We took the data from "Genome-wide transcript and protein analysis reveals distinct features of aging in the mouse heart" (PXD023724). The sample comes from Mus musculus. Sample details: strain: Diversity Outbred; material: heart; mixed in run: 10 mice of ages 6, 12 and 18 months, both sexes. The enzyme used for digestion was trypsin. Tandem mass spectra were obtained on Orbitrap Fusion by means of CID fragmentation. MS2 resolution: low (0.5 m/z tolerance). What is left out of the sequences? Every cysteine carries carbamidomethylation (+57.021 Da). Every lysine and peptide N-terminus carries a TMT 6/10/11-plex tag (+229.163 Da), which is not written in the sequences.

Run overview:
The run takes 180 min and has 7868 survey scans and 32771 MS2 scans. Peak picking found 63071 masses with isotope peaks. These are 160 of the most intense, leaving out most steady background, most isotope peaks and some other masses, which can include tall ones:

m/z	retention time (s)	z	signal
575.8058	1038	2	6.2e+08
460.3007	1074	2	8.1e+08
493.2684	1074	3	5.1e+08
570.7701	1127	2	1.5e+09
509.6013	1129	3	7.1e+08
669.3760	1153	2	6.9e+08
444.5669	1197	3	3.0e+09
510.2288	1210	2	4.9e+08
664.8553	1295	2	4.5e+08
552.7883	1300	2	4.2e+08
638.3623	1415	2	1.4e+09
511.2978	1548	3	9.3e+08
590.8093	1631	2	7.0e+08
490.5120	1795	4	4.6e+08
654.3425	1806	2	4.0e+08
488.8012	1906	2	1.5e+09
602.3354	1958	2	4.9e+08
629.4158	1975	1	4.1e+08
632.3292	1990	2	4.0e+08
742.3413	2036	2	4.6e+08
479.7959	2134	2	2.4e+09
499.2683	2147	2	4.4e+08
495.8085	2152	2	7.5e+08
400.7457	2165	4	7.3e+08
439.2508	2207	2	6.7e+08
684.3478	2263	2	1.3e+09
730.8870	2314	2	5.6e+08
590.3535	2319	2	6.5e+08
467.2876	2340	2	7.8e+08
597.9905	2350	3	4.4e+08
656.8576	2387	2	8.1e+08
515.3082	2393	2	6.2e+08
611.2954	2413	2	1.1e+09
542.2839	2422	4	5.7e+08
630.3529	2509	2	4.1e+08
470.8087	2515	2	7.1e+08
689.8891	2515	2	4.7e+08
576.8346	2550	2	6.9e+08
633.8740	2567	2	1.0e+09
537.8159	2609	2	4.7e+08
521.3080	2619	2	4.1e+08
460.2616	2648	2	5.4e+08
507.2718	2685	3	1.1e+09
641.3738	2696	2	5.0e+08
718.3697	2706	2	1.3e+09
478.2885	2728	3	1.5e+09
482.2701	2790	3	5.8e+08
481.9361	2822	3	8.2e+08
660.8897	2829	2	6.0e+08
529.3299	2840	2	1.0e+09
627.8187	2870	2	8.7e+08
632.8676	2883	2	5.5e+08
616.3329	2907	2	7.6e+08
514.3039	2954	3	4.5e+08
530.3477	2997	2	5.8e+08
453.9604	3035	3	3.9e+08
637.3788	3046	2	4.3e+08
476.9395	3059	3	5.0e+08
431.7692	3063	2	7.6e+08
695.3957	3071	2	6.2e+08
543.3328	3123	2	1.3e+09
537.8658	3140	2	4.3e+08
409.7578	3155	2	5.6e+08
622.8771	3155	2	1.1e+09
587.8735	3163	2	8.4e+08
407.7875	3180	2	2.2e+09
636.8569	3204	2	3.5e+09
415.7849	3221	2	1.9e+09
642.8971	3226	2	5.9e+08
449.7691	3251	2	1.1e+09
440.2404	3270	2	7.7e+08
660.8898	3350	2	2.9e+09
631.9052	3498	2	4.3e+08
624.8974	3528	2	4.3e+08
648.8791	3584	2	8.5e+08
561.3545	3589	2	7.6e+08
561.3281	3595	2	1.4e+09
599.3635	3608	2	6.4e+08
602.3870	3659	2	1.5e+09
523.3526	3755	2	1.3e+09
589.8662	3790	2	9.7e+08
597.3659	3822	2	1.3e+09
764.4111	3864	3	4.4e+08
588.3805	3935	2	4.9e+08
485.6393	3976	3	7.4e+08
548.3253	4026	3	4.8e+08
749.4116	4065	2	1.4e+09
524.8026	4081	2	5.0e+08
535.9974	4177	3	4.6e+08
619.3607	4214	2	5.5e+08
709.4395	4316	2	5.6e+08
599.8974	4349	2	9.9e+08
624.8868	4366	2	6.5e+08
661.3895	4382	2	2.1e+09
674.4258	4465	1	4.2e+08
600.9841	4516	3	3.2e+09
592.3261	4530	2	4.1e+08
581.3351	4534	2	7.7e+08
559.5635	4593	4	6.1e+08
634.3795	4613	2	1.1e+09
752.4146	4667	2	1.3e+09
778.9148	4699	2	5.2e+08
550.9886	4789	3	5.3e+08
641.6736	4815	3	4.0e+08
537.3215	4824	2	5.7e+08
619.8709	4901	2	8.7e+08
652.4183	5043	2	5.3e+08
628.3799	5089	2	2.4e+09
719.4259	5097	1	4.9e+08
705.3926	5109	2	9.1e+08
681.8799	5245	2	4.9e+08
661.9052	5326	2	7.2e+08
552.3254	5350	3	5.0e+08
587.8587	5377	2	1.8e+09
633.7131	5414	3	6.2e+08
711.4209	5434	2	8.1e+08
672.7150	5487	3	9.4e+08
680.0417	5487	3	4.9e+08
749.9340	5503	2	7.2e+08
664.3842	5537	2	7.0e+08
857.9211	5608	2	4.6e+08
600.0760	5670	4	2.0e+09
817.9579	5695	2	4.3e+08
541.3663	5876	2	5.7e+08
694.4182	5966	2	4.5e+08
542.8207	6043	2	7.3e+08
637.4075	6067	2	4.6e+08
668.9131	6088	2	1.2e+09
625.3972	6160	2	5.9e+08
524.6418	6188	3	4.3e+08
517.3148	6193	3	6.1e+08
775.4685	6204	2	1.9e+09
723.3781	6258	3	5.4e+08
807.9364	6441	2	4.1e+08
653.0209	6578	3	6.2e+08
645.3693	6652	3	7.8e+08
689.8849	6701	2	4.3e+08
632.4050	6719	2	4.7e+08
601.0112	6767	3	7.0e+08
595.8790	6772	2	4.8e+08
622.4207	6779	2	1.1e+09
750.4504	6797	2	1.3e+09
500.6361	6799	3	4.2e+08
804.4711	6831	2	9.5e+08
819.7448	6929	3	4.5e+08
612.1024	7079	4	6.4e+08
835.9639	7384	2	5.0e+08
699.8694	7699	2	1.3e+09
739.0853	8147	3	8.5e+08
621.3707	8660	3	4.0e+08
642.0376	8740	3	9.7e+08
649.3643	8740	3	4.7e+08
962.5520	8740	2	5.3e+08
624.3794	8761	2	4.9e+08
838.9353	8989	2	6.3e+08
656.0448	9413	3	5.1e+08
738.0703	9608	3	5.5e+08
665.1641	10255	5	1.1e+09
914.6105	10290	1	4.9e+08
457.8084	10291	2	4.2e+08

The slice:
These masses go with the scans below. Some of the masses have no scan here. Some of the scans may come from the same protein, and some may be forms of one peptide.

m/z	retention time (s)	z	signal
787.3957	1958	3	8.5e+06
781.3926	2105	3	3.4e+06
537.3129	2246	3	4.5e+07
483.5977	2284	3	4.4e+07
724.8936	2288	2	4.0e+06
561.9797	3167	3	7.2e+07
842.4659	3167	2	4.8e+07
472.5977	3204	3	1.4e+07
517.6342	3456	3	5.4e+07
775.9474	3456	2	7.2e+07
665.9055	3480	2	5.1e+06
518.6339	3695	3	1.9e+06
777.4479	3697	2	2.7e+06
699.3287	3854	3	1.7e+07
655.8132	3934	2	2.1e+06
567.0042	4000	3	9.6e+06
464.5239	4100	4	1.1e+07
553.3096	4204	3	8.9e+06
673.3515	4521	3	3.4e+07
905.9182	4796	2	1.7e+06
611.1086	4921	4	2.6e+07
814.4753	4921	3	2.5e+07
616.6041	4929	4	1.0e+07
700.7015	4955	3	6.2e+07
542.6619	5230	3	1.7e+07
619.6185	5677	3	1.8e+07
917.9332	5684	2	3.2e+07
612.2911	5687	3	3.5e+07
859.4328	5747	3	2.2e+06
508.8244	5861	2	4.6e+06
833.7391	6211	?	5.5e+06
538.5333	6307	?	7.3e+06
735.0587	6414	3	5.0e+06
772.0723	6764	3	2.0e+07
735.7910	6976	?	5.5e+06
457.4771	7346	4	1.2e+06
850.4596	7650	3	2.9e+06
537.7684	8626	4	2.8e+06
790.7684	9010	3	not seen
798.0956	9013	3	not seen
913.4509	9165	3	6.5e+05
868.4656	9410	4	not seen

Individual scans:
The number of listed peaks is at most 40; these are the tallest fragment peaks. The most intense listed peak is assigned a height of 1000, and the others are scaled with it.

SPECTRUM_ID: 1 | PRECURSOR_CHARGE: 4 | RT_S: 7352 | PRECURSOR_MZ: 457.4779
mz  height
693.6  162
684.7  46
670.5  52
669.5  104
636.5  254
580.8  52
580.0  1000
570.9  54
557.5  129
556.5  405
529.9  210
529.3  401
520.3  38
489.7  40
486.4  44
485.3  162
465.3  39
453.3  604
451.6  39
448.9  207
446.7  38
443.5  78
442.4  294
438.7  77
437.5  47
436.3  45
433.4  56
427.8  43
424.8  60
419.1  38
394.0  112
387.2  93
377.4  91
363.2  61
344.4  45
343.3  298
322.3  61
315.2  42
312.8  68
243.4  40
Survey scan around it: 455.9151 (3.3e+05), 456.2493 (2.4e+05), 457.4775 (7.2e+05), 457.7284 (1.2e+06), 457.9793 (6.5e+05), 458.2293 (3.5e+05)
Ions assigned:
ion	m/z
y2 +FR	322.3
y3 +Y	485.3
y8++	529.3
y9++ +T	580.0
y10++ +L	636.5
y11++ +N	693.6
b1 +I	343.3
b2 +V	442.4
b3 +N	556.5
b4 +L	669.5
precursor-H2O++++	453.3
b2 M+1	443.5
y3 M+1	486.4
b3 M+1	557.5
b4 M+1	670.5
Likeliest peptide: IVNLTENAGYYFR + a calcium ion in place of two protons (+37.947 Da) (site open)
Est. probability: 90%
From: Titin (Ttn, A2ASS6)

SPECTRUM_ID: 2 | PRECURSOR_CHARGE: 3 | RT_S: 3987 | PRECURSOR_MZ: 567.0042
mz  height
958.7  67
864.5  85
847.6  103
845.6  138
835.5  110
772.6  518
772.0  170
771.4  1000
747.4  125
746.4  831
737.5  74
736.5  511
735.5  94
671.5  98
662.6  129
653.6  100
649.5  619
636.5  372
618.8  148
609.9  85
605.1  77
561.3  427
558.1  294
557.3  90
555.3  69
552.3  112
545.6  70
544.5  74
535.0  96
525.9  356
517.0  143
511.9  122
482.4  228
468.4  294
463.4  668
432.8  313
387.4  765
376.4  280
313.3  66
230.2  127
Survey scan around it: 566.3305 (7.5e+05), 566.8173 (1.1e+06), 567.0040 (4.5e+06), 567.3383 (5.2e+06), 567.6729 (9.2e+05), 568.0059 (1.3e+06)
Ions assigned:
ion	m/z
y1 +K	376.4
y2 +S	463.4
y3 +W	649.5
y4 +S	736.5
y5 +V	835.5
b6	864.5
b6++	432.8
b7++ +V	482.4
b8++ +S	525.9
b9++ +W	618.8
b10++ +S	662.6
b4-NH3	636.5
b8-H2O++	517.0
b9-H2O++	609.9
b10-H2O++ or b4	653.6
precursor-H2O+++	561.3
y4 M+1	737.5
Likeliest peptide: GRPIPNVSWSK
Est. probability: 99%
From: Titin (Ttn, A2ASS6)

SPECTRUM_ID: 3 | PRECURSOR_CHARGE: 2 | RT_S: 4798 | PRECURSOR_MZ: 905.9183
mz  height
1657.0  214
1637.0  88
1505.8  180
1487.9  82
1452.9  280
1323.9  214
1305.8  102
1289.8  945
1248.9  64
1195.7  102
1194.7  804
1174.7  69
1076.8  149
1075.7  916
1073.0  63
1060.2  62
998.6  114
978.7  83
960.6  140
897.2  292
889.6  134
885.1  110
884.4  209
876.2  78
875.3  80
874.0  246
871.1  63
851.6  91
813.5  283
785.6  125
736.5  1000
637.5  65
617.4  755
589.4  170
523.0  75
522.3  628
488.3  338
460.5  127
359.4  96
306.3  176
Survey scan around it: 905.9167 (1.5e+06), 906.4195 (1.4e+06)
Ions assigned:
ion	m/z
y2 +MR	306.3
y4 +SE	522.3
y5 +D	637.5
y6 +V	736.5
y7 +D	851.6
y8 +F	998.6
y10 +PV	1194.7
y11 +E	1323.9
y12 +E	1452.9
b1 +E	359.4
b2 +E	488.3
b3 +E	617.4
b5 +PV	813.5
b6 +F	960.6
b7 +D	1075.7
b8 +V	1174.7
b9 +D	1289.8
b11 +SE	1505.8
b12 +M	1637.0
y11-H2O	1305.8
b11-H2O	1487.9
a2	460.5
a3	589.4
a5	785.6
precursor-H2O++	897.2
b7 M+1	1076.8
y10 M+1	1195.7
Likeliest peptide: EEEPVFDVDSEMR
Est. probability: 99%
From: Titin (Ttn, A2ASS6)

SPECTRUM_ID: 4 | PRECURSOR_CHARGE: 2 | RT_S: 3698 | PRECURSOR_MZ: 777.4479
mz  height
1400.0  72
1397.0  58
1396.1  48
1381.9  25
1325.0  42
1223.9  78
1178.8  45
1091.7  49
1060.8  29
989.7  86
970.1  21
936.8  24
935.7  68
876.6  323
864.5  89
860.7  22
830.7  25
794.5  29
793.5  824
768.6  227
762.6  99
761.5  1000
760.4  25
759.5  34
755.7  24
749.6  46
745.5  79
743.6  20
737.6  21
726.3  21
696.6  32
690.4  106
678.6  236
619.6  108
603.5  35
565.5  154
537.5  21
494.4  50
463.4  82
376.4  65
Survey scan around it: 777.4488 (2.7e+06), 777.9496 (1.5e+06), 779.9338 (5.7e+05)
Ions assigned:
ion	m/z
y1 +K	376.4
y2 +S	463.4
y4 +GV	619.6
y5 +A	690.4
y6 +A	761.5
y7 +N(+0.98)	876.6
y8 +L	989.7
y9 +A	1060.8
y10 +Y	1223.9
b2 +TY	494.4
b3 +A	565.5
b4 +L	678.6
b5 +N(+0.98)	793.5
b6 +A	864.5
b7 +A	935.7
b9 +GV	1091.7
b10 +S	1178.8
y6-H2O	743.6
y10-H2O++	603.5
a3	537.5
precursor-H2O++	768.6
y6 M+1	762.6
b5 M+1	794.5
b7 M+1	936.8
Likeliest peptide: TYALN(+0.98)AAGVSK
Est. probability: 99%
From: Titin (Ttn, A2ASS6)

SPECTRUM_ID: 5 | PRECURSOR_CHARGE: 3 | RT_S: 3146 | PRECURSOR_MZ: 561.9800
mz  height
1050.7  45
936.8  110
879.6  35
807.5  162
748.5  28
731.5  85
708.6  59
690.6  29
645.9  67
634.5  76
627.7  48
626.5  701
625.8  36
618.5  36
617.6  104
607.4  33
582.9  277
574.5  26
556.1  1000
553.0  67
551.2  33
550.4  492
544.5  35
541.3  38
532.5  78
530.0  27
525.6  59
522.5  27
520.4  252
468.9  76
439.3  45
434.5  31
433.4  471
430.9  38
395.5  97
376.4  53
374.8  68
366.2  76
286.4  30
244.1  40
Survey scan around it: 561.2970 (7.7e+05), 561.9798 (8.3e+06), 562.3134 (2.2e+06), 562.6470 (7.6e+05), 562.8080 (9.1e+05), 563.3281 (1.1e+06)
Ions assigned:
ion	m/z
y1 +K	376.4
y2 +G	433.4
y3 +S	520.4
y4 +N	634.5
y5 +N	748.5
y5++	374.8
y6++ +E	439.3
b3 +YTL	607.4
b4 +T	708.6
b5 +V	807.5
b6 +E	936.8
b6++	468.9
b7 +N	1050.7
b8++ +N	582.9
b9++ +S	626.5
y5-NH3	731.5
b5-H2O++	395.5
b9-H2O++	617.6
precursor-H2O+++	556.1
y2 M+1	434.5
Likeliest peptide: YTLTVENNSGK
Est. probability: 99%
From: Titin (Ttn, A2ASS6)

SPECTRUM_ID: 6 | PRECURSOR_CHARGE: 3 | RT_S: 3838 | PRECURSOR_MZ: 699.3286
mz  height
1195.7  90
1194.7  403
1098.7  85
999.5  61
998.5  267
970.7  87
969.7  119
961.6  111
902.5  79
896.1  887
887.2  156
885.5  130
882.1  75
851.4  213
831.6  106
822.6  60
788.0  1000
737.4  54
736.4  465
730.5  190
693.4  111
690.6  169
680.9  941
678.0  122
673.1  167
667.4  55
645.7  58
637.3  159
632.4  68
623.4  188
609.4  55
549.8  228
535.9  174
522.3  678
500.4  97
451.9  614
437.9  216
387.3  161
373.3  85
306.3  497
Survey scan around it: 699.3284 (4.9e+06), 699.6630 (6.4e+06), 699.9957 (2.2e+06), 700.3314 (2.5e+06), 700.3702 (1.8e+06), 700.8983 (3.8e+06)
Against scan 3, this peptide measures about 285.14 Da heavier. The peaks in common include scan 3's y2, y4, y5, y6, y7, y8 and y10. Shifted by that mass: that scan's b3 to 902.5 (b5 here), b5 to 1098.7 (b7 here).
Ions assigned:
ion	m/z
y2 +MR	306.3
y4 +SE	522.3
y5 +D	637.3
y6 +V	736.4
y7 +D	851.4
y8 +F	998.5
y10 +PV	1194.7
b4++	387.3
b5 +E	902.5
b5++	451.9
b7 +PV	1098.7
b8++ +F	623.4
b9++ +D	680.9
b10++ +V	730.5
b11++ +D	788.0
b12++ +S	831.6
b13++ +E	896.1
b14++ +M	961.6
b5-NH3	885.5
b12-H2O++	822.6
b13-H2O++	887.2
precursor-H2O+++	693.4
y6 M+1	737.4
y10 M+1	1195.7
Likeliest peptide: EREEEPVFDVDSEMR
Est. probability: 99%
From: Titin (Ttn, A2ASS6)

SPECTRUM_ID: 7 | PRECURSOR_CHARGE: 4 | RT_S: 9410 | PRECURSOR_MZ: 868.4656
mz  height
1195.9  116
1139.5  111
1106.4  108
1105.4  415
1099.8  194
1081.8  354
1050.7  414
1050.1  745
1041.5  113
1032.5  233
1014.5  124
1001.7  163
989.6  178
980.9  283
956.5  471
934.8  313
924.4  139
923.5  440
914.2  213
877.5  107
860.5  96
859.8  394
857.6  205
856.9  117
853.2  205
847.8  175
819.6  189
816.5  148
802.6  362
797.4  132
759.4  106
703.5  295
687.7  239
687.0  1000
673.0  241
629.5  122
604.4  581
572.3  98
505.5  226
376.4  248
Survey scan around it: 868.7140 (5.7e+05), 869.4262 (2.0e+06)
Ions assigned: none
Likeliest peptide: unidentified

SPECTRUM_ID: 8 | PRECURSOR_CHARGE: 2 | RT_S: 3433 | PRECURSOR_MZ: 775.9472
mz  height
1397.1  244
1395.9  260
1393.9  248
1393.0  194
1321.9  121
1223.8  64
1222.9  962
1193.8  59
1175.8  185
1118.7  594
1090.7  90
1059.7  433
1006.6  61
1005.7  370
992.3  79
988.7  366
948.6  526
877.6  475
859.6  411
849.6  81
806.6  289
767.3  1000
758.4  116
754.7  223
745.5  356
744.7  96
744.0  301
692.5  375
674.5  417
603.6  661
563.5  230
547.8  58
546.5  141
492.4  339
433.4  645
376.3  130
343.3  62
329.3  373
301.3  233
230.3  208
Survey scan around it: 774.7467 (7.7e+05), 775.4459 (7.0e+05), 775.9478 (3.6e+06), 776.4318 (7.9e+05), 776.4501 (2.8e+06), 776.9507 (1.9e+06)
Ions assigned:
ion	m/z
y1 +K	376.3
y2 +G	433.4
y3 +I	546.5
y4 +G	603.6
y5 +A	674.5
y6 +A	745.5
y7 +N	859.6
y8 +E	988.7
y9 +A	1059.7
y10 +Y	1222.9
b1 +V	329.3
b2 +Y	492.4
b3 +A	563.5
b4 +E	692.5
b5 +N	806.6
b6 +A	877.6
b7 +A	948.6
b8 +G	1005.7
b9 +I	1118.7
b10 +G	1175.8
a1	301.3
a6	849.6
a9	1090.7
precursor-H2O++	767.3
b8 M+1	1006.6
y10 M+1	1223.8
Likeliest peptide: VYAENAAGIGK
Est. probability: 99%
From: Titin (Ttn, A2ASS6)

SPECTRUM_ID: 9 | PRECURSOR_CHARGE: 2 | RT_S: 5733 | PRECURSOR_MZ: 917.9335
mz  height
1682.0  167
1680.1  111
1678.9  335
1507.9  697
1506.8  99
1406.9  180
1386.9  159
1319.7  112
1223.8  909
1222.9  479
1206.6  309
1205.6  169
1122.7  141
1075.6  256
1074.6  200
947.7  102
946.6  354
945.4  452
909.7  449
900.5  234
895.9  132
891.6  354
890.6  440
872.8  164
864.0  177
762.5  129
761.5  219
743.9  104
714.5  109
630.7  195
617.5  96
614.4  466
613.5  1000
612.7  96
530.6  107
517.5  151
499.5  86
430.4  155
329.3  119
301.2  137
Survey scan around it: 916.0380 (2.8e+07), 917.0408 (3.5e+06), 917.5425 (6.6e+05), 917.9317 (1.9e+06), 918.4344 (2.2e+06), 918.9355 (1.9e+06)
Ions assigned:
ion	m/z
y4	613.5
y7 +GCD	945.4
y8 +E	1074.6
y9 +M	1205.6
y12 +TSL	1506.8
b1 +V	329.3
b2 +T	430.4
b3 +S	517.5
b4 +L	630.7
b5 +M	761.5
b6 +E	890.6
b9 +GCD	1222.9
b3-H2O	499.5
a1	301.2
y4 M+1	614.4
b5 M+1	762.5
Likeliest peptide: VTSLMEGCDYQFR
Est. probability: 99%
From: Titin (Ttn, A2ASS6)

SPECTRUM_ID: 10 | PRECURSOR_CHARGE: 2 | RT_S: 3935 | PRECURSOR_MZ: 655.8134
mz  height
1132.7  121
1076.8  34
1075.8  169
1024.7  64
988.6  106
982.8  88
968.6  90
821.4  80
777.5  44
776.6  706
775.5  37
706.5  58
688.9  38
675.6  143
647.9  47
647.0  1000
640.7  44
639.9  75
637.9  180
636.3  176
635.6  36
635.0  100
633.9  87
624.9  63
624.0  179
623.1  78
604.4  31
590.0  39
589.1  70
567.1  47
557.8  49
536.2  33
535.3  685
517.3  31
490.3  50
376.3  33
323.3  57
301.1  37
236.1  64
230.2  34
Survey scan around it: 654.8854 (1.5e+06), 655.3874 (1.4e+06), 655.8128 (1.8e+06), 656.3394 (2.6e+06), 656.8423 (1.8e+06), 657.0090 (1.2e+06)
Ions assigned:
ion	m/z
y2 +GC	236.1
y3 +S	323.3
y5 +PD	535.3
y6 +T	636.3
y8 +AN	821.4
y9 +F	968.6
b2 +IF	490.3
b4 +AN	675.6
b5 +T	776.6
b7 +PD	988.6
b8 +S	1075.8
b9 +G	1132.7
y5-H2O	517.3
precursor-H2O++	647.0
y5 M+1	536.2
b5 M+1	777.5
b8 M+1	1076.8
Likeliest peptide: IFANTPDSGC
Est. probability: 98%
From: ATP-dependent 6-phosphofructokinase, muscle type (Pfkm, P47857)

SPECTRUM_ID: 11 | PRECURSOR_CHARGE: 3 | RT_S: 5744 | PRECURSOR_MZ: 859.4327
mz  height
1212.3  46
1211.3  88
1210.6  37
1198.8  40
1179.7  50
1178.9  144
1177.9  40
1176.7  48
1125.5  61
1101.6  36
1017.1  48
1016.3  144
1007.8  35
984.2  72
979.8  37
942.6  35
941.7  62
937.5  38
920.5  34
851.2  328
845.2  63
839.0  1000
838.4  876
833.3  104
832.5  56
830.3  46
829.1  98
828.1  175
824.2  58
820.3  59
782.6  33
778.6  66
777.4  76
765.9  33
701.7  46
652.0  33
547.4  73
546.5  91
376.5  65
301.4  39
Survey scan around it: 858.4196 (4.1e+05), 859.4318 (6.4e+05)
Ions assigned:
ion	m/z
y1 +K	376.5
y3 +AV	546.5
y8	1101.6
y9 +P	1198.8
b17++	1016.3
y6-NH3	832.5
a1	301.4
Likeliest peptide: VM(+15.99)AENEFGVGVPTETSDAVK with a sodium ion in place of a proton (+21.982 Da) (unlocalised)
Est. probability: 40%
Lower-ranked matches: anything else (60%)
From: Titin (Ttn, A2ASS6), if the peptide is right

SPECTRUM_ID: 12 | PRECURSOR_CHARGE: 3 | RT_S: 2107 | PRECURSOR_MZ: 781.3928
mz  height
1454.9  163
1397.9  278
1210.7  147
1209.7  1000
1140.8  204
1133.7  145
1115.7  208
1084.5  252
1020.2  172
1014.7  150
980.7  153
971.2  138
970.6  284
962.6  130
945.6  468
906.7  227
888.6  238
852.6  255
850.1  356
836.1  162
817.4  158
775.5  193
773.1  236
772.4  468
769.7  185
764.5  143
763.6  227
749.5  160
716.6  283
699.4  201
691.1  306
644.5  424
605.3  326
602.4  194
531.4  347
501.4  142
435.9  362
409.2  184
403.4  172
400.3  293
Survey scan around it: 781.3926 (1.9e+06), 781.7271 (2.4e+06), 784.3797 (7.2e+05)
Ions assigned:
ion	m/z
y3 +VER	403.4
y4 +Q	531.4
y5 +L	644.5
y7 +AH	852.6
y8 +Q	980.7
y9 +C	1140.8
y10 +S(-18.01)	1209.7
y10++	605.3
y12 +ST	1397.9
y12++	699.4
y13 +G	1454.9
y14++ +A	763.6
b3 +VTA	501.4
b5 +TN	716.6
b7 +TA	888.6
b8 +G	945.6
b10 +ST	1133.7
b15++	850.1
b16++ +L	906.7
b17++ +Q	970.6
b18++ +V	1020.2
b19++ +E	1084.5
y8-H2O	962.6
b9-H2O	1014.7
b10-H2O	1115.7
b14-H2O++	772.4
precursor-H2O+++	775.5
y10 M+1	1210.7
Likeliest peptide: VTATNTAGSTS(-18.01)CQAHLQVER
Est. probability: 40%
Lower-ranked matches: VTATNTAGST(-18.01)SCQAHLQVER (25%); VTATNTAGS(-18.01)TSCQAHLQVER (15%); anything else (20%)
These differ only in where the modification sits.
From: Titin (Ttn, A2ASS6)

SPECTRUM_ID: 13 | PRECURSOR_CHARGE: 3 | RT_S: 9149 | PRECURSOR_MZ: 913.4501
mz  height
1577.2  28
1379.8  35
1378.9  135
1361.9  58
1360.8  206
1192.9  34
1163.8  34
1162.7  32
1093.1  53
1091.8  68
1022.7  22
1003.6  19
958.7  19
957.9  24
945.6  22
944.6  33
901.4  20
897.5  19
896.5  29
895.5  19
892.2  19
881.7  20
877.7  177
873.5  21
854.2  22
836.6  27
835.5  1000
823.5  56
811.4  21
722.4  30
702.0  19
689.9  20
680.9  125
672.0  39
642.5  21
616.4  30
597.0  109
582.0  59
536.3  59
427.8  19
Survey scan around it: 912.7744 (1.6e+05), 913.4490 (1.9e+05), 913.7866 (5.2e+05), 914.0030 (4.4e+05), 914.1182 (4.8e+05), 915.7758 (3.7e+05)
Ions assigned:
ion	m/z
y5	536.3
y6 +W	722.4
y7 +T	823.5
y10 +PEI	1162.7
y10++	582.0
y12 +PT	1360.8
b4	642.5
b6 +AC	873.5
b7 +A	944.6
b8 +F	1091.8
b9 +T	1192.9
b9++	597.0
b11 +GE	1378.9
b11++	689.9
y12-H2O++	672.0
b18-H2O++	1093.1
y12++ or b11-H2O++	680.9
b7 M+1	945.6
y12 M+1	1361.9
b11 M+1	1379.8
Likeliest peptide: VLTVACAFTGEPTPEITWSCGGR
Est. probability: 90%
From: Titin (Ttn, A2ASS6)

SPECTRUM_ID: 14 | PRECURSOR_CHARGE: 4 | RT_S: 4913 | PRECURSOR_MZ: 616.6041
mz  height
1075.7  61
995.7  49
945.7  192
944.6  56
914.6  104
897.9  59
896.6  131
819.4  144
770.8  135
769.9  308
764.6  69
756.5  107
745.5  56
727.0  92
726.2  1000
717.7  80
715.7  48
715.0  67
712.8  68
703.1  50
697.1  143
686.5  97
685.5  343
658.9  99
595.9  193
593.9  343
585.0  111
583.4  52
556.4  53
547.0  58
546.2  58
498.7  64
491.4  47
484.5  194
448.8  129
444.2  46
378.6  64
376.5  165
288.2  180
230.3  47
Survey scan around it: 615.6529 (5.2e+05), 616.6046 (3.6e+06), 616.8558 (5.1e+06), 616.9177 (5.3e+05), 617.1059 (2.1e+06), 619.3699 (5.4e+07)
Ions assigned:
ion	m/z
y1 +K	376.5
y2 +D	491.4
y9++	726.2
y9+++	484.5
y11++ +SV	819.4
y13+++ +AA	593.9
y17+++	712.8
b4	556.4
b5 +E	685.5
b6 +A	756.5
b8 +AS	914.6
y14-H2O++	945.7
b8-H2O	896.6
b9-H2O	995.7
b10-H2O++	547.0
b5 M+1	686.5
Likeliest peptide: VGLGEAASVPGTVKPEDK plus a sodium ion in place of a proton (+21.982 Da), site not determined
Est. probability: 90%
From: Titin (Ttn, A2ASS6)

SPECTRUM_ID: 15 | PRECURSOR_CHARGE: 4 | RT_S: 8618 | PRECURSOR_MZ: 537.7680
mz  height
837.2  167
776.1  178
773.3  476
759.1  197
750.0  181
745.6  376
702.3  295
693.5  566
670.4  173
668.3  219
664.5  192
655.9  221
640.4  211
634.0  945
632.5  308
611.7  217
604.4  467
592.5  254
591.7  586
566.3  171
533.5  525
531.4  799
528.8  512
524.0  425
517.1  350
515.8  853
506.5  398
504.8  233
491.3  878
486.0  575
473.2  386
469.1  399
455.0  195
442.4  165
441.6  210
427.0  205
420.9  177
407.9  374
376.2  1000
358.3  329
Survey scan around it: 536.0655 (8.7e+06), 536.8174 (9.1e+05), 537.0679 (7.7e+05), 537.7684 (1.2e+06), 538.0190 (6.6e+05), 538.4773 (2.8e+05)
Ions assigned:
ion	m/z
y4	376.2
y5 +D	491.3
y6 +I	604.4
y8++ +PL	407.9
y11++ +WD(+37.95)L	634.0
y12++ +H	702.3
y13++ +L	759.1
y13+++	506.5
b3 +DSV	531.4
b4 +T	632.5
b5 +L	745.6
b8++ +HWD(+37.95)	611.7
b11++ +LPL	773.3
y13-H2O++	750.0
precursor-H2O++++	533.5
Likeliest peptide: DSVTLHWDLPLIDGGSR plus a calcium ion in place of two protons (+37.947 Da), site not determined
Est. probability: 90%
From: Titin (Ttn, A2ASS6)

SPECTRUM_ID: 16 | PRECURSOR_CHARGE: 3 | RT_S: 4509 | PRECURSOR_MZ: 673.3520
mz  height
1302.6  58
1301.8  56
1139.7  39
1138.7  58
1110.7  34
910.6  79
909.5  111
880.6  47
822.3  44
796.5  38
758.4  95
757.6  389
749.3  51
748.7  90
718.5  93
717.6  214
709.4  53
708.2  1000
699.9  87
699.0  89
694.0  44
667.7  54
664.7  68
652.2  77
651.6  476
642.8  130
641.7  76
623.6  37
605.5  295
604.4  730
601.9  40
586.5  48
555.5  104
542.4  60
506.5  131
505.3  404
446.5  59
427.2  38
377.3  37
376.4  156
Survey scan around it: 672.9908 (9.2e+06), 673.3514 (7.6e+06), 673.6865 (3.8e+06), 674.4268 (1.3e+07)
Ions assigned:
ion	m/z
y1 +K	376.4
y2 +E	505.3
y3 +V	604.4
y4 +I	717.6
y5 +Y	880.6
y7++ +N(+0.98)N	555.5
b5	709.4
b6 +S	796.5
b7 +I	909.5
b9 +N(+0.98)N	1138.7
b10 +Y	1301.8
b10++	651.6
b11++ +I	708.2
b12++ +V	757.6
y3-H2O	586.5
b7-H2O++	446.5
b12-H2O++	748.7
y10++ or b11-H2O++	699.0
y1 M+1	377.3
y2 M+1	506.5
y3 M+1	605.5
y4 M+1	718.5
b7 M+1	910.6
b9 M+1	1139.7
Likeliest peptide: YDGGSSIN(+0.98)NYIVEK
Est. probability: 50%
Lower-ranked matches: YDGGSSINN(+0.98)YIVEK (45%)
These differ only in where the modification sits.
From: Titin (Ttn, A2ASS6)

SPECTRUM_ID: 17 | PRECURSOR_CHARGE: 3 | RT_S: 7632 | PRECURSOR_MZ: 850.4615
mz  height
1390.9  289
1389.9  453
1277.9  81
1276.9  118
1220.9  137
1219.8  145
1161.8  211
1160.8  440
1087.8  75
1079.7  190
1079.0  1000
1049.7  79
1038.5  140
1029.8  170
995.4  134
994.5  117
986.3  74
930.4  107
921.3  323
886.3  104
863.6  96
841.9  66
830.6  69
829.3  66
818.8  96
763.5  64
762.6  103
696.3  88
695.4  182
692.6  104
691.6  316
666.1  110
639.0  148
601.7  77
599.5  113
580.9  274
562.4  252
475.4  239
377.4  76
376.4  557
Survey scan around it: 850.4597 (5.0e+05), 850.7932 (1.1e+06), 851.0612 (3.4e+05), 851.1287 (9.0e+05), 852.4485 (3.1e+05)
Ions assigned:
ion	m/z
y1 +K	376.4
y2 +V	475.4
y3 +S	562.4
y4 +E	691.6
y5 +A	762.6
y6 +T	863.6
y9 +PAE	1160.8
y9++	580.9
y11++ +GL	666.1
b7	1049.7
b9 +GI	1219.8
b10 +G	1276.9
b10++	639.0
b11 +L	1389.9
b11++	695.4
b16++	930.4
b17++ +E	994.5
b18++ +S	1038.5
b19++ +V	1087.8
b16-H2O++	921.3
b19-H2O++	1079.0
y1 M+1	377.4
y4 M+1	692.6
y5 M+1	763.5
y9 M+1	1161.8
b9 M+1	1220.9
b10 M+1	1277.9
b11 M+1	1390.9
Likeliest peptide: VLAEN(+0.98)EYGIGLPAETAESVK
Est. probability: 90%
From: Titin (Ttn, A2ASS6)

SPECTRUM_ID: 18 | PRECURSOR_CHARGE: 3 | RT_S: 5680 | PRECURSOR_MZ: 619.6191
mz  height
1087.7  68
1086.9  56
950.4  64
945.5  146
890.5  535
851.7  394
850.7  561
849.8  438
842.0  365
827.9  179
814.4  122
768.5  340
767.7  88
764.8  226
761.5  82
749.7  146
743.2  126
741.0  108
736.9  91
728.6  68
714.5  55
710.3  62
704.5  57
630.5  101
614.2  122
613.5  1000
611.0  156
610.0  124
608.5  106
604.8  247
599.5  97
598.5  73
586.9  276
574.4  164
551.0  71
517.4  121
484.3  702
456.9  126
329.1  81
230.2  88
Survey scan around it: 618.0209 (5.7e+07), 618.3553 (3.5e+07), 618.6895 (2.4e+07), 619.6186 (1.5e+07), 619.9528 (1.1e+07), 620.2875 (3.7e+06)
Compared with scan 9, the neutral mass is about 21.98 Da heavier. Recurring here: that scan's b1, b3, b4, b5, y4 and y7.
Ions assigned:
ion	m/z
y4	613.5
y5 +D	728.6
y7 +GC	945.5
y11++	714.5
y12++ +T	764.8
b1 +V	329.1
b3 +TS	517.4
b4 +L	630.5
b5 +M	761.5
b6++ +E(+21.98)	456.9
b10++	704.5
b11++ +Q	768.5
b12++ +F	842.0
y5-H2O	710.3
Likeliest peptide: VTSLMEGCDYQFR, carrying a sodium ion in place of a proton (+21.982 Da) at an undetermined site
Est. probability: 90%
From: Titin (Ttn, A2ASS6)

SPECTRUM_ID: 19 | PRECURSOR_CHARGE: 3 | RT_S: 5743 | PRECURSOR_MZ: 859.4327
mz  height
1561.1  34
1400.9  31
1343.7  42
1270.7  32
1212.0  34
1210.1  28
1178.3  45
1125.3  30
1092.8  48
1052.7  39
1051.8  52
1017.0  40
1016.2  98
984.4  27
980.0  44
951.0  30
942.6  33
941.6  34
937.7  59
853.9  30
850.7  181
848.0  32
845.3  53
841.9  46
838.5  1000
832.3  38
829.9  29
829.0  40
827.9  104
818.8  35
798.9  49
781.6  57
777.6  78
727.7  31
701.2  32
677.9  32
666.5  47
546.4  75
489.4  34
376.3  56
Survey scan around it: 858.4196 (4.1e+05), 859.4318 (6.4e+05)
Ions assigned: none
Likeliest peptide: unknown

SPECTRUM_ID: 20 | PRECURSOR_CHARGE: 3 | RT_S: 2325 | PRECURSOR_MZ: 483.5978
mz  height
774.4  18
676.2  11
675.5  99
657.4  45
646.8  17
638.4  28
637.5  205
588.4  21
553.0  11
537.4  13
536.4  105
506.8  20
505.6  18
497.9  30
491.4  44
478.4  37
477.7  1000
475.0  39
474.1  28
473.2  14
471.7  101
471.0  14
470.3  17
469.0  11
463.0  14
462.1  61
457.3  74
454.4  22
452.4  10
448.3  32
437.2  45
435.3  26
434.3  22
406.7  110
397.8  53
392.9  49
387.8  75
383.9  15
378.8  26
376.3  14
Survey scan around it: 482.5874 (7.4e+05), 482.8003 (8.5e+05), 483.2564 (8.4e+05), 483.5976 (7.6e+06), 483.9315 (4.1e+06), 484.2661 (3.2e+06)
Ions assigned:
ion	m/z
y3 +YVR	437.2
y4 +V	536.4
y5 +T	637.5
y6++ +H	387.8
b2 +NF	491.4
b4 +PS	675.5
b5++ +H	406.7
b4-H2O	657.4
precursor-H2O+++	477.7
y4 M+1	537.4
y5 M+1	638.4
Likeliest peptide: NFPSHTVYVR
Est. probability: 99%
From: Titin (Ttn, A2ASS6)

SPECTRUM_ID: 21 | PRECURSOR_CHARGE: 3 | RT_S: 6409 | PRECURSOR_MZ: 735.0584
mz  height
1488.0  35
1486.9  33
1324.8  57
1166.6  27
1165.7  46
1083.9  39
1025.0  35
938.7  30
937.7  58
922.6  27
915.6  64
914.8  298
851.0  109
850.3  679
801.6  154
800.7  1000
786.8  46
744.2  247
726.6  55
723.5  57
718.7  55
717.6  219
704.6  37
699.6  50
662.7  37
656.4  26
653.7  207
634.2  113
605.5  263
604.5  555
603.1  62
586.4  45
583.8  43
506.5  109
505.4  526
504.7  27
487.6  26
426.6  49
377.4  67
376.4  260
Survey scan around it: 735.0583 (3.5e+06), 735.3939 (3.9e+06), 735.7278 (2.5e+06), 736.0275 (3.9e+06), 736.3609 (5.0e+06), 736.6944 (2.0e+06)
Ions assigned:
ion	m/z
y1 +K	376.4
y2 +E	505.4
y3 +V	604.5
y4 +I	717.6
y6 +GY	937.7
b2 +PV	426.6
b4 +YD	704.6
b9	1165.7
b10++ +T	634.2
b11++ +G	662.7
b12 +Y	1486.9
b12++	744.2
b13++ +I	800.7
b14++ +V	850.3
b15++ +E	914.8
y4-H2O	699.6
b11-H2O++	653.7
y1 M+1	377.4
y2 M+1	506.5
y3 M+1	605.5
y4 M+1	718.7
y6 M+1	938.7
b9 M+1	1166.6
b12 M+1	1488.0
Likeliest peptide: PVYDGGSM(+15.99)ITGYIVEK
Est. probability: 95%
From: Titin (Ttn, A2ASS6)

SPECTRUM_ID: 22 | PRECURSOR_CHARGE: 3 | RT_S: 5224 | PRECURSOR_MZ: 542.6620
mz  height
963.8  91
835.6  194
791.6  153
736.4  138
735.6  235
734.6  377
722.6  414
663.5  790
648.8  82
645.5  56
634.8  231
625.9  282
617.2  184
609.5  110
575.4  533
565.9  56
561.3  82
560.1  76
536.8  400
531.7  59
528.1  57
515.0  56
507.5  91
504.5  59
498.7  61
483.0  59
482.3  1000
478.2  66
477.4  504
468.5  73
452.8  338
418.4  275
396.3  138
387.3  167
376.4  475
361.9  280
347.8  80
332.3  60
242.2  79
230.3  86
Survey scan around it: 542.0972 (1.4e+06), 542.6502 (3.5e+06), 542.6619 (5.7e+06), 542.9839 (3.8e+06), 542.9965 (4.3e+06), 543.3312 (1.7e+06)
Ions assigned:
ion	m/z
y1 +K	376.4
y2 +T	477.4
y3 +W	663.5
y3++	332.3
y4 +Q	791.6
y4++	396.3
y5++ +I	452.8
y7++ +II	565.9
y8++ +H	634.8
b3 +EHI	609.5
b4 +I	722.6
b4++	361.9
b5 +I	835.6
b5++	418.4
b6 +Q	963.8
b6++	482.3
b7++ +W	575.4
y3-H2O	645.5
y4-H2O++	387.3
b8-H2O++	617.2
a2	468.5
precursor-H2O+++	536.8
Likeliest peptide: EHIIIQWTK
Est. probability: 99%
From: Titin (Ttn, A2ASS6)

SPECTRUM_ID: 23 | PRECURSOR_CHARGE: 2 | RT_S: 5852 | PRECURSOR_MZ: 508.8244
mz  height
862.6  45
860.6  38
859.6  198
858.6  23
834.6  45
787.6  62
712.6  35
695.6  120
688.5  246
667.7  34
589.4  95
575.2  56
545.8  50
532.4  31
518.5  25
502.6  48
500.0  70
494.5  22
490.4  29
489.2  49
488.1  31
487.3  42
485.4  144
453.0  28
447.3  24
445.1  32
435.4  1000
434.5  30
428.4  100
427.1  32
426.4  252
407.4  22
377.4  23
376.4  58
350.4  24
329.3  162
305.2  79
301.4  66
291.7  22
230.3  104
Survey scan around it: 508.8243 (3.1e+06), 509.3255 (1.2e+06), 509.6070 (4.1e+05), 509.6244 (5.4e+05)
Ions assigned:
ion	m/z
y3 +IRF	435.4
y4 +P	532.4
y5 +G	589.4
y6 +V	688.5
b1 +V	329.3
b2 +V	428.4
b3 +G	485.4
b5 +PI	695.6
b6++ +R	426.4
y2-NH3	305.2
b6-NH3	834.6
a1	301.4
precursor-H2O++	500.0
Likeliest peptide: VVGPIRF
Est. probability: 99%
From: Titin (Ttn, A2ASS6)

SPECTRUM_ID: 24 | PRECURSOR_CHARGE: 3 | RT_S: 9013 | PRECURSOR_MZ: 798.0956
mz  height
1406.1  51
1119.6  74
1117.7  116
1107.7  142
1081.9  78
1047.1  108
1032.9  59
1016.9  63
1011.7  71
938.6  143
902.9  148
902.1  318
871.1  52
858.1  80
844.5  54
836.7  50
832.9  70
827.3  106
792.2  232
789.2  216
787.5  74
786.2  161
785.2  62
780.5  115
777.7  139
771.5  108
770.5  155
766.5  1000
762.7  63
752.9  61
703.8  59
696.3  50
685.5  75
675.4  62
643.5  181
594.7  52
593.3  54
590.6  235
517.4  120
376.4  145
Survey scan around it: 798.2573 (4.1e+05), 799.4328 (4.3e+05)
Ions assigned: none
Likeliest peptide: unknown

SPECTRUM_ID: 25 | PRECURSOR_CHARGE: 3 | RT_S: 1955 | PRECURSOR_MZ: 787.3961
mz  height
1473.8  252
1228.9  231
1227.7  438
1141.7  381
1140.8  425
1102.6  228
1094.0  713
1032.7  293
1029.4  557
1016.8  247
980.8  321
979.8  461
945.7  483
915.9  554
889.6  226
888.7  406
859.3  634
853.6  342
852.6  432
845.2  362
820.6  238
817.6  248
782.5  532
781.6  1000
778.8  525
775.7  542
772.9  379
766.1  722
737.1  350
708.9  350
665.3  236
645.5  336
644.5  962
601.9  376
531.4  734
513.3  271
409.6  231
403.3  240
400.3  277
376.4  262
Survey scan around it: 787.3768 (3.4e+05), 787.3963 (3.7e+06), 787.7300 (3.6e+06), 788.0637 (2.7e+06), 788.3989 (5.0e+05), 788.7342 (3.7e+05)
Ions assigned:
ion	m/z
y3 +VER	403.3
y4 +Q	531.4
y5 +L	644.5
y6 +H	781.6
y7 +A	852.6
y9 +CQ	1140.8
y10 +S	1227.7
y11++ +T	665.3
y13++ +GS	737.1
y19++	1016.8
b6	817.6
b6++	409.6
b7 +A	888.7
b8 +G	945.7
b9 +S	1032.7
b15++	859.3
b16++ +L	915.9
b17++ +Q	979.8
b18++ +V	1029.4
b19++ +E	1094.0
b11-H2O++	601.9
y5 M+1	645.5
y6 M+1	782.5
b7 M+1	889.6
y9 M+1	1141.7
y10 M+1	1228.9
Likeliest peptide: VTATNTAGSTSCQAHLQVER
Est. probability: 99%
From: Titin (Ttn, A2ASS6)

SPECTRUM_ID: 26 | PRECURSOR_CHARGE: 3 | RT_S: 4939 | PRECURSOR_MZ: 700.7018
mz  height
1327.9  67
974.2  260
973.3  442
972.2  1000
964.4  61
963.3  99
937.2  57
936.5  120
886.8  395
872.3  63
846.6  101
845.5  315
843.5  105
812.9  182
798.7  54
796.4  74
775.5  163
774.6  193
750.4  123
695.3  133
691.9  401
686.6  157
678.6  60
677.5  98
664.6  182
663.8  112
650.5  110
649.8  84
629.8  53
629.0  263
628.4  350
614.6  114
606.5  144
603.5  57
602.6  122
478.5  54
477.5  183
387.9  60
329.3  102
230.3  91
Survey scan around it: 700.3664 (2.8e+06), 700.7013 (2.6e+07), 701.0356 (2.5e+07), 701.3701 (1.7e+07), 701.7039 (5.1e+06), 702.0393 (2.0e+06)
Ions assigned: none
Likeliest peptide: no reliable match

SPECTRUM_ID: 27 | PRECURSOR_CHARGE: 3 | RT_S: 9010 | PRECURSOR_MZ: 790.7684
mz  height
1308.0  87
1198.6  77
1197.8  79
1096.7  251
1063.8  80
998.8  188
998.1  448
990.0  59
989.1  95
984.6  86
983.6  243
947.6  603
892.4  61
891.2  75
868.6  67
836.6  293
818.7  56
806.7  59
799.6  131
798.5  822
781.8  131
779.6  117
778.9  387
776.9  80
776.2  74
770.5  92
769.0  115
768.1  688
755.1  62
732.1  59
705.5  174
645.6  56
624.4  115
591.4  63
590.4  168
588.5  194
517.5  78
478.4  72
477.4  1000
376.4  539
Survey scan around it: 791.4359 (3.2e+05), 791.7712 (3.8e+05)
Ions assigned:
ion	m/z
y1 +K	376.4
y2 +T	477.4
y3 +I	590.4
y4 +D	705.5
y5 +M	836.6
y7 +NI	1063.8
b3 +ASE	517.5
b4 +A	588.5
b6 +PL	798.5
b11	1308.0
b13++ +NI	768.1
b15++ +MD	891.2
b16++ +I	947.6
b17++ +T	998.1
y5-H2O	818.7
b11-H2O++	645.6
b17-H2O++	989.1
y2 M+1	478.4
y3 M+1	591.4
b6 M+1	799.6
Likeliest peptide: ASEAPLPPDSLNIMDITK
Est. probability: 99%
From: Titin (Ttn, A2ASS6)

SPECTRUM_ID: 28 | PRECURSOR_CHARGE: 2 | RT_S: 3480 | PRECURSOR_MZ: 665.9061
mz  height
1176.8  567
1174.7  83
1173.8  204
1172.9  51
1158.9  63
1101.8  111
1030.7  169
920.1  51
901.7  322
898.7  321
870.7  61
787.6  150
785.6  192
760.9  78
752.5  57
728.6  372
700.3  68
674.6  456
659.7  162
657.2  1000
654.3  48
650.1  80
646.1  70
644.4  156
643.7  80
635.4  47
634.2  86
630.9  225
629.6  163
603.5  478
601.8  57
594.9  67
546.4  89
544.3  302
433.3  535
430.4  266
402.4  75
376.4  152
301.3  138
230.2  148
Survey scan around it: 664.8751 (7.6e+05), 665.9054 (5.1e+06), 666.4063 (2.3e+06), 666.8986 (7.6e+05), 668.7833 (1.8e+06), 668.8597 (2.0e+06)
Ions assigned:
ion	m/z
y1 +K	376.4
y2 +G	433.3
y3 +I	546.4
y4 +G	603.5
y5 +A	674.6
y6 +I	787.6
y7 +N	901.7
y8 +E	1030.7
b1 +A	301.3
b2 +E	430.4
b3 +N	544.3
b5 +IA	728.6
b6 +G	785.6
b7 +I	898.7
a2	402.4
a7	870.7
precursor-H2O++	657.2
Likeliest peptide: AENIAGIGK
Est. probability: 99%
From: Titin (Ttn, A2ASS6)

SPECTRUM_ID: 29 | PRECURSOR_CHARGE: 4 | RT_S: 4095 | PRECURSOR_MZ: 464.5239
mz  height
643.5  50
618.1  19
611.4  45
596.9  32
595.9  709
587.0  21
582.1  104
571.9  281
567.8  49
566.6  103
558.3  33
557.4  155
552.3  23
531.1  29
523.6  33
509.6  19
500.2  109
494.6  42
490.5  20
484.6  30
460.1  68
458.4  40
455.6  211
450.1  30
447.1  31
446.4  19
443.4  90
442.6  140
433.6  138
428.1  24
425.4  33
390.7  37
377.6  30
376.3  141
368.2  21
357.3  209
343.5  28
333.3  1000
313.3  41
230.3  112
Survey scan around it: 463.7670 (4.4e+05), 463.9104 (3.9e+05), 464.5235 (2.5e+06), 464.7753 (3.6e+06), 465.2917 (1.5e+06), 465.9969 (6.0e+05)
Ions assigned:
ion	m/z
y1 +K	376.3
y4 +GPL	643.5
y9++	571.9
b2 +VL	442.6
b3 +D	557.4
b4++ +R	357.3
b3 M+1	558.3
Likeliest peptide: VLDRPGPPEGPLK with a sodium ion in place of a proton (+21.982 Da); the site is not settled
Est. probability: 90%
From: Titin (Ttn, A2ASS6)

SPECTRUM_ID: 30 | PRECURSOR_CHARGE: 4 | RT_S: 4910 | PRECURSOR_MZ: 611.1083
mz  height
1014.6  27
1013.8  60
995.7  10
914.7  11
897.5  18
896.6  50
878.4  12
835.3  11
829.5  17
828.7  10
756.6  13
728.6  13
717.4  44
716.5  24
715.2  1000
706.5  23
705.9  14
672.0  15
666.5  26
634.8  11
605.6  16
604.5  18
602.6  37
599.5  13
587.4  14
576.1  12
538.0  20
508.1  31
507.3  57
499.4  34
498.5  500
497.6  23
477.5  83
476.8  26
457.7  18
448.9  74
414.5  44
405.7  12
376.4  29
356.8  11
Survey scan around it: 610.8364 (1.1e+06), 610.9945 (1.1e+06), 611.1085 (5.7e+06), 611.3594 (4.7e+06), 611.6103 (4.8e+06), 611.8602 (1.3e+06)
Ions assigned:
ion	m/z
y1 +K	376.4
y4 +PED	717.4
y8++	666.5
y9++ +P	715.2
b9	1013.8
b9++	507.3
b8-H2O	896.6
b9-H2O++	498.5
b8-H2O M+1	897.5
b9 M+1	1014.6
Likeliest peptide: VGLGEAASVPGTVKPEDK
Est. probability: 99%
From: Titin (Ttn, A2ASS6)

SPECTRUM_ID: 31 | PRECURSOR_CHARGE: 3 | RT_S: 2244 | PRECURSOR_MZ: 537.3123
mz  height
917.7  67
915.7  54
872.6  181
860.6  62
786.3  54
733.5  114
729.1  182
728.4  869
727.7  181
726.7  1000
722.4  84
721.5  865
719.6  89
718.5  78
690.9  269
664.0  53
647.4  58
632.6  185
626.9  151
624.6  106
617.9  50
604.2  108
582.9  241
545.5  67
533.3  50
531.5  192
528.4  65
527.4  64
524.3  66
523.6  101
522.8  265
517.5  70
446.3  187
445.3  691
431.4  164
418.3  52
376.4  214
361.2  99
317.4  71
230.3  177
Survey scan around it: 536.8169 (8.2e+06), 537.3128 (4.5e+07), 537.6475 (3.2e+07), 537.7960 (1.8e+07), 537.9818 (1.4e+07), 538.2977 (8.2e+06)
Ions assigned:
ion	m/z
y1 +K	376.4
y3 +TF	624.6
y4 +P	721.5
y8++	582.9
y9++ +E	647.4
b1 +S	317.4
b3 +ES	533.3
b4 +V	632.6
b5 +T	733.5
b6++ +R	445.3
b9++ +PTF	617.9
y5-NH3	860.6
a2	418.3
precursor-H2O+++	531.5
y4 M+1	722.4
Likeliest peptide: SESVTRPTFK
Est. probability: 99%
From: Titin (Ttn, A2ASS6)

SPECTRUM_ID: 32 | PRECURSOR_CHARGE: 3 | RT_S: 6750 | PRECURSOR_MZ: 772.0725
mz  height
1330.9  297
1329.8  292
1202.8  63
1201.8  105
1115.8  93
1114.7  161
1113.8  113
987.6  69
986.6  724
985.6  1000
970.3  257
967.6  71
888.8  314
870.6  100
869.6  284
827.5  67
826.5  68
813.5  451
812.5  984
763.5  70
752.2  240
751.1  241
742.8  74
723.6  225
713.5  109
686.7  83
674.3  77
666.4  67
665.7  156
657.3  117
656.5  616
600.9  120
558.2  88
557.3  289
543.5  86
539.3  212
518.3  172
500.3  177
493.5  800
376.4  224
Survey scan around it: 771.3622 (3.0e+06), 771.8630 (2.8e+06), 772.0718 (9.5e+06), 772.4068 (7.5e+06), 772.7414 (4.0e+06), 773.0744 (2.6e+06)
Ions assigned:
ion	m/z
y1 +K	376.4
y2 +Y	539.3
y3 +F	686.7
y6 +PSD	985.6
y6++	493.5
y7 +E	1114.7
y8 +S	1201.8
y10++ +PF	723.6
b5	656.5
b6 +G	713.5
b7 +V	812.5
b8 +G	869.6
b10 +PF	1113.8
b11++ +S	600.9
b12 +E	1329.8
b12++	665.7
b16++	888.8
b17++ +Y	970.3
y6-H2O	967.6
b5 M+1	657.3
b7 M+1	813.5
y6 M+1	986.6
y7 M+1	1115.8
y8 M+1	1202.8
Likeliest peptide: AVNAAGVGPFSEPSDFYK
Est. probability: 99%
From: Titin (Ttn, A2ASS6)

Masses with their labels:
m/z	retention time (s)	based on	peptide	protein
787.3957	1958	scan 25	VTATNTAGSTSCQAHLQVER	Ttn
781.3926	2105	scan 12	VTATNTAGSTS(-18.01)CQAHLQVER (site uncertain)	Ttn
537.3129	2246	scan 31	SESVTRPTFK	Ttn
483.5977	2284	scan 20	NFPSHTVYVR	Ttn
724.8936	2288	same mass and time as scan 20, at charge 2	NFPSHTVYVR	Ttn
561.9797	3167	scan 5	YTLTVENNSGK	Ttn
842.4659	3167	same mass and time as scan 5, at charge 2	YTLTVENNSGK	Ttn
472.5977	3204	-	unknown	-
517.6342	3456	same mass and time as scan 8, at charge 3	VYAENAAGIGK	Ttn
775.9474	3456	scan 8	VYAENAAGIGK	Ttn
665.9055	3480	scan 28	AENIAGIGK	Ttn
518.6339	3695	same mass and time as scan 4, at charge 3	TYALN(+0.98)AAGVSK	Ttn
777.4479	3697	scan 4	TYALN(+0.98)AAGVSK	Ttn
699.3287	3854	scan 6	EREEEPVFDVDSEMR	Ttn
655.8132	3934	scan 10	IFANTPDSGC	Pfkm
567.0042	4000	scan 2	GRPIPNVSWSK	Ttn
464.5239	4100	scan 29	VLDRPGPPEGPLK + a sodium ion in place of a proton (+21.982 Da) (site open)	Ttn
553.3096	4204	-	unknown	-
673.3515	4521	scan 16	YDGGSSIN(+0.98)NYIVEK (site uncertain)	Ttn
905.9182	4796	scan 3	EEEPVFDVDSEMR	Ttn
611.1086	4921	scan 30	VGLGEAASVPGTVKPEDK	Ttn
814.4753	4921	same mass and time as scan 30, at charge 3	VGLGEAASVPGTVKPEDK	Ttn
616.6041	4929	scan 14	VGLGEAASVPGTVKPEDK with a sodium ion in place of a proton (+21.982 Da); the site is not settled	Ttn
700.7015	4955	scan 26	unknown	-
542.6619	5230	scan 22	EHIIIQWTK	Ttn
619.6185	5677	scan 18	VTSLMEGCDYQFR plus a sodium ion in place of a proton (+21.982 Da), site not determined	Ttn
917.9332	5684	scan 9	VTSLMEGCDYQFR	Ttn
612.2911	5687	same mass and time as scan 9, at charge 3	VTSLMEGCDYQFR	Ttn
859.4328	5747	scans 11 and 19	VM(+15.99)AENEFGVGVPTETSDAVK + a sodium ion in place of a proton (+21.982 Da) (site open) (only a guess)	Ttn, if the peptide is right
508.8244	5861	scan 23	VVGPIRF	Ttn
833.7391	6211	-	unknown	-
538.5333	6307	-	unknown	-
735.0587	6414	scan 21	PVYDGGSM(+15.99)ITGYIVEK	Ttn
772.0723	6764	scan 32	AVNAAGVGPFSEPSDFYK	Ttn
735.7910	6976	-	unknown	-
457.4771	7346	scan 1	IVNLTENAGYYFR + a calcium ion in place of two protons (+37.947 Da) (site open)	Ttn
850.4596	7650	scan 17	VLAEN(+0.98)EYGIGLPAETAESVK	Ttn
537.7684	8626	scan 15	DSVTLHWDLPLIDGGSR + a calcium ion in place of two protons (+37.947 Da) (site open)	Ttn
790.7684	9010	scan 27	ASEAPLPPDSLNIMDITK	Ttn
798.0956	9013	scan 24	unknown	-
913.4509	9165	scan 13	VLTVACAFTGEPTPEITWSCGGR	Ttn
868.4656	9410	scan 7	unknown	-

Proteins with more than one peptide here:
- Scans 1, 2, 3, 4, 5, 6, 8, 9, 12, 13, 14, 15, 16, 17, 18, 20, 21, 22, 23, 25, 27, 28, 29, 30, 31 and 32: 23 peptides of Titin (Ttn, A2ASS6). These scans cover residues 22671-22687, 22750-22767, 23814-23833, 24056-24069, 25333-25348, 25790-25807, 26587-26599, 27452-27460, 27968-27982, 28001-28011, 28269-28278, 28533-28543, 28931-28948, 29844-29850, 30215-30225, 30704-30714, 31043-31051, 31091-31103, 31672-31681, 32574-32586, 33656-33675 and 35134-35156 of its 35213 residues. Scan 11 may belong here too.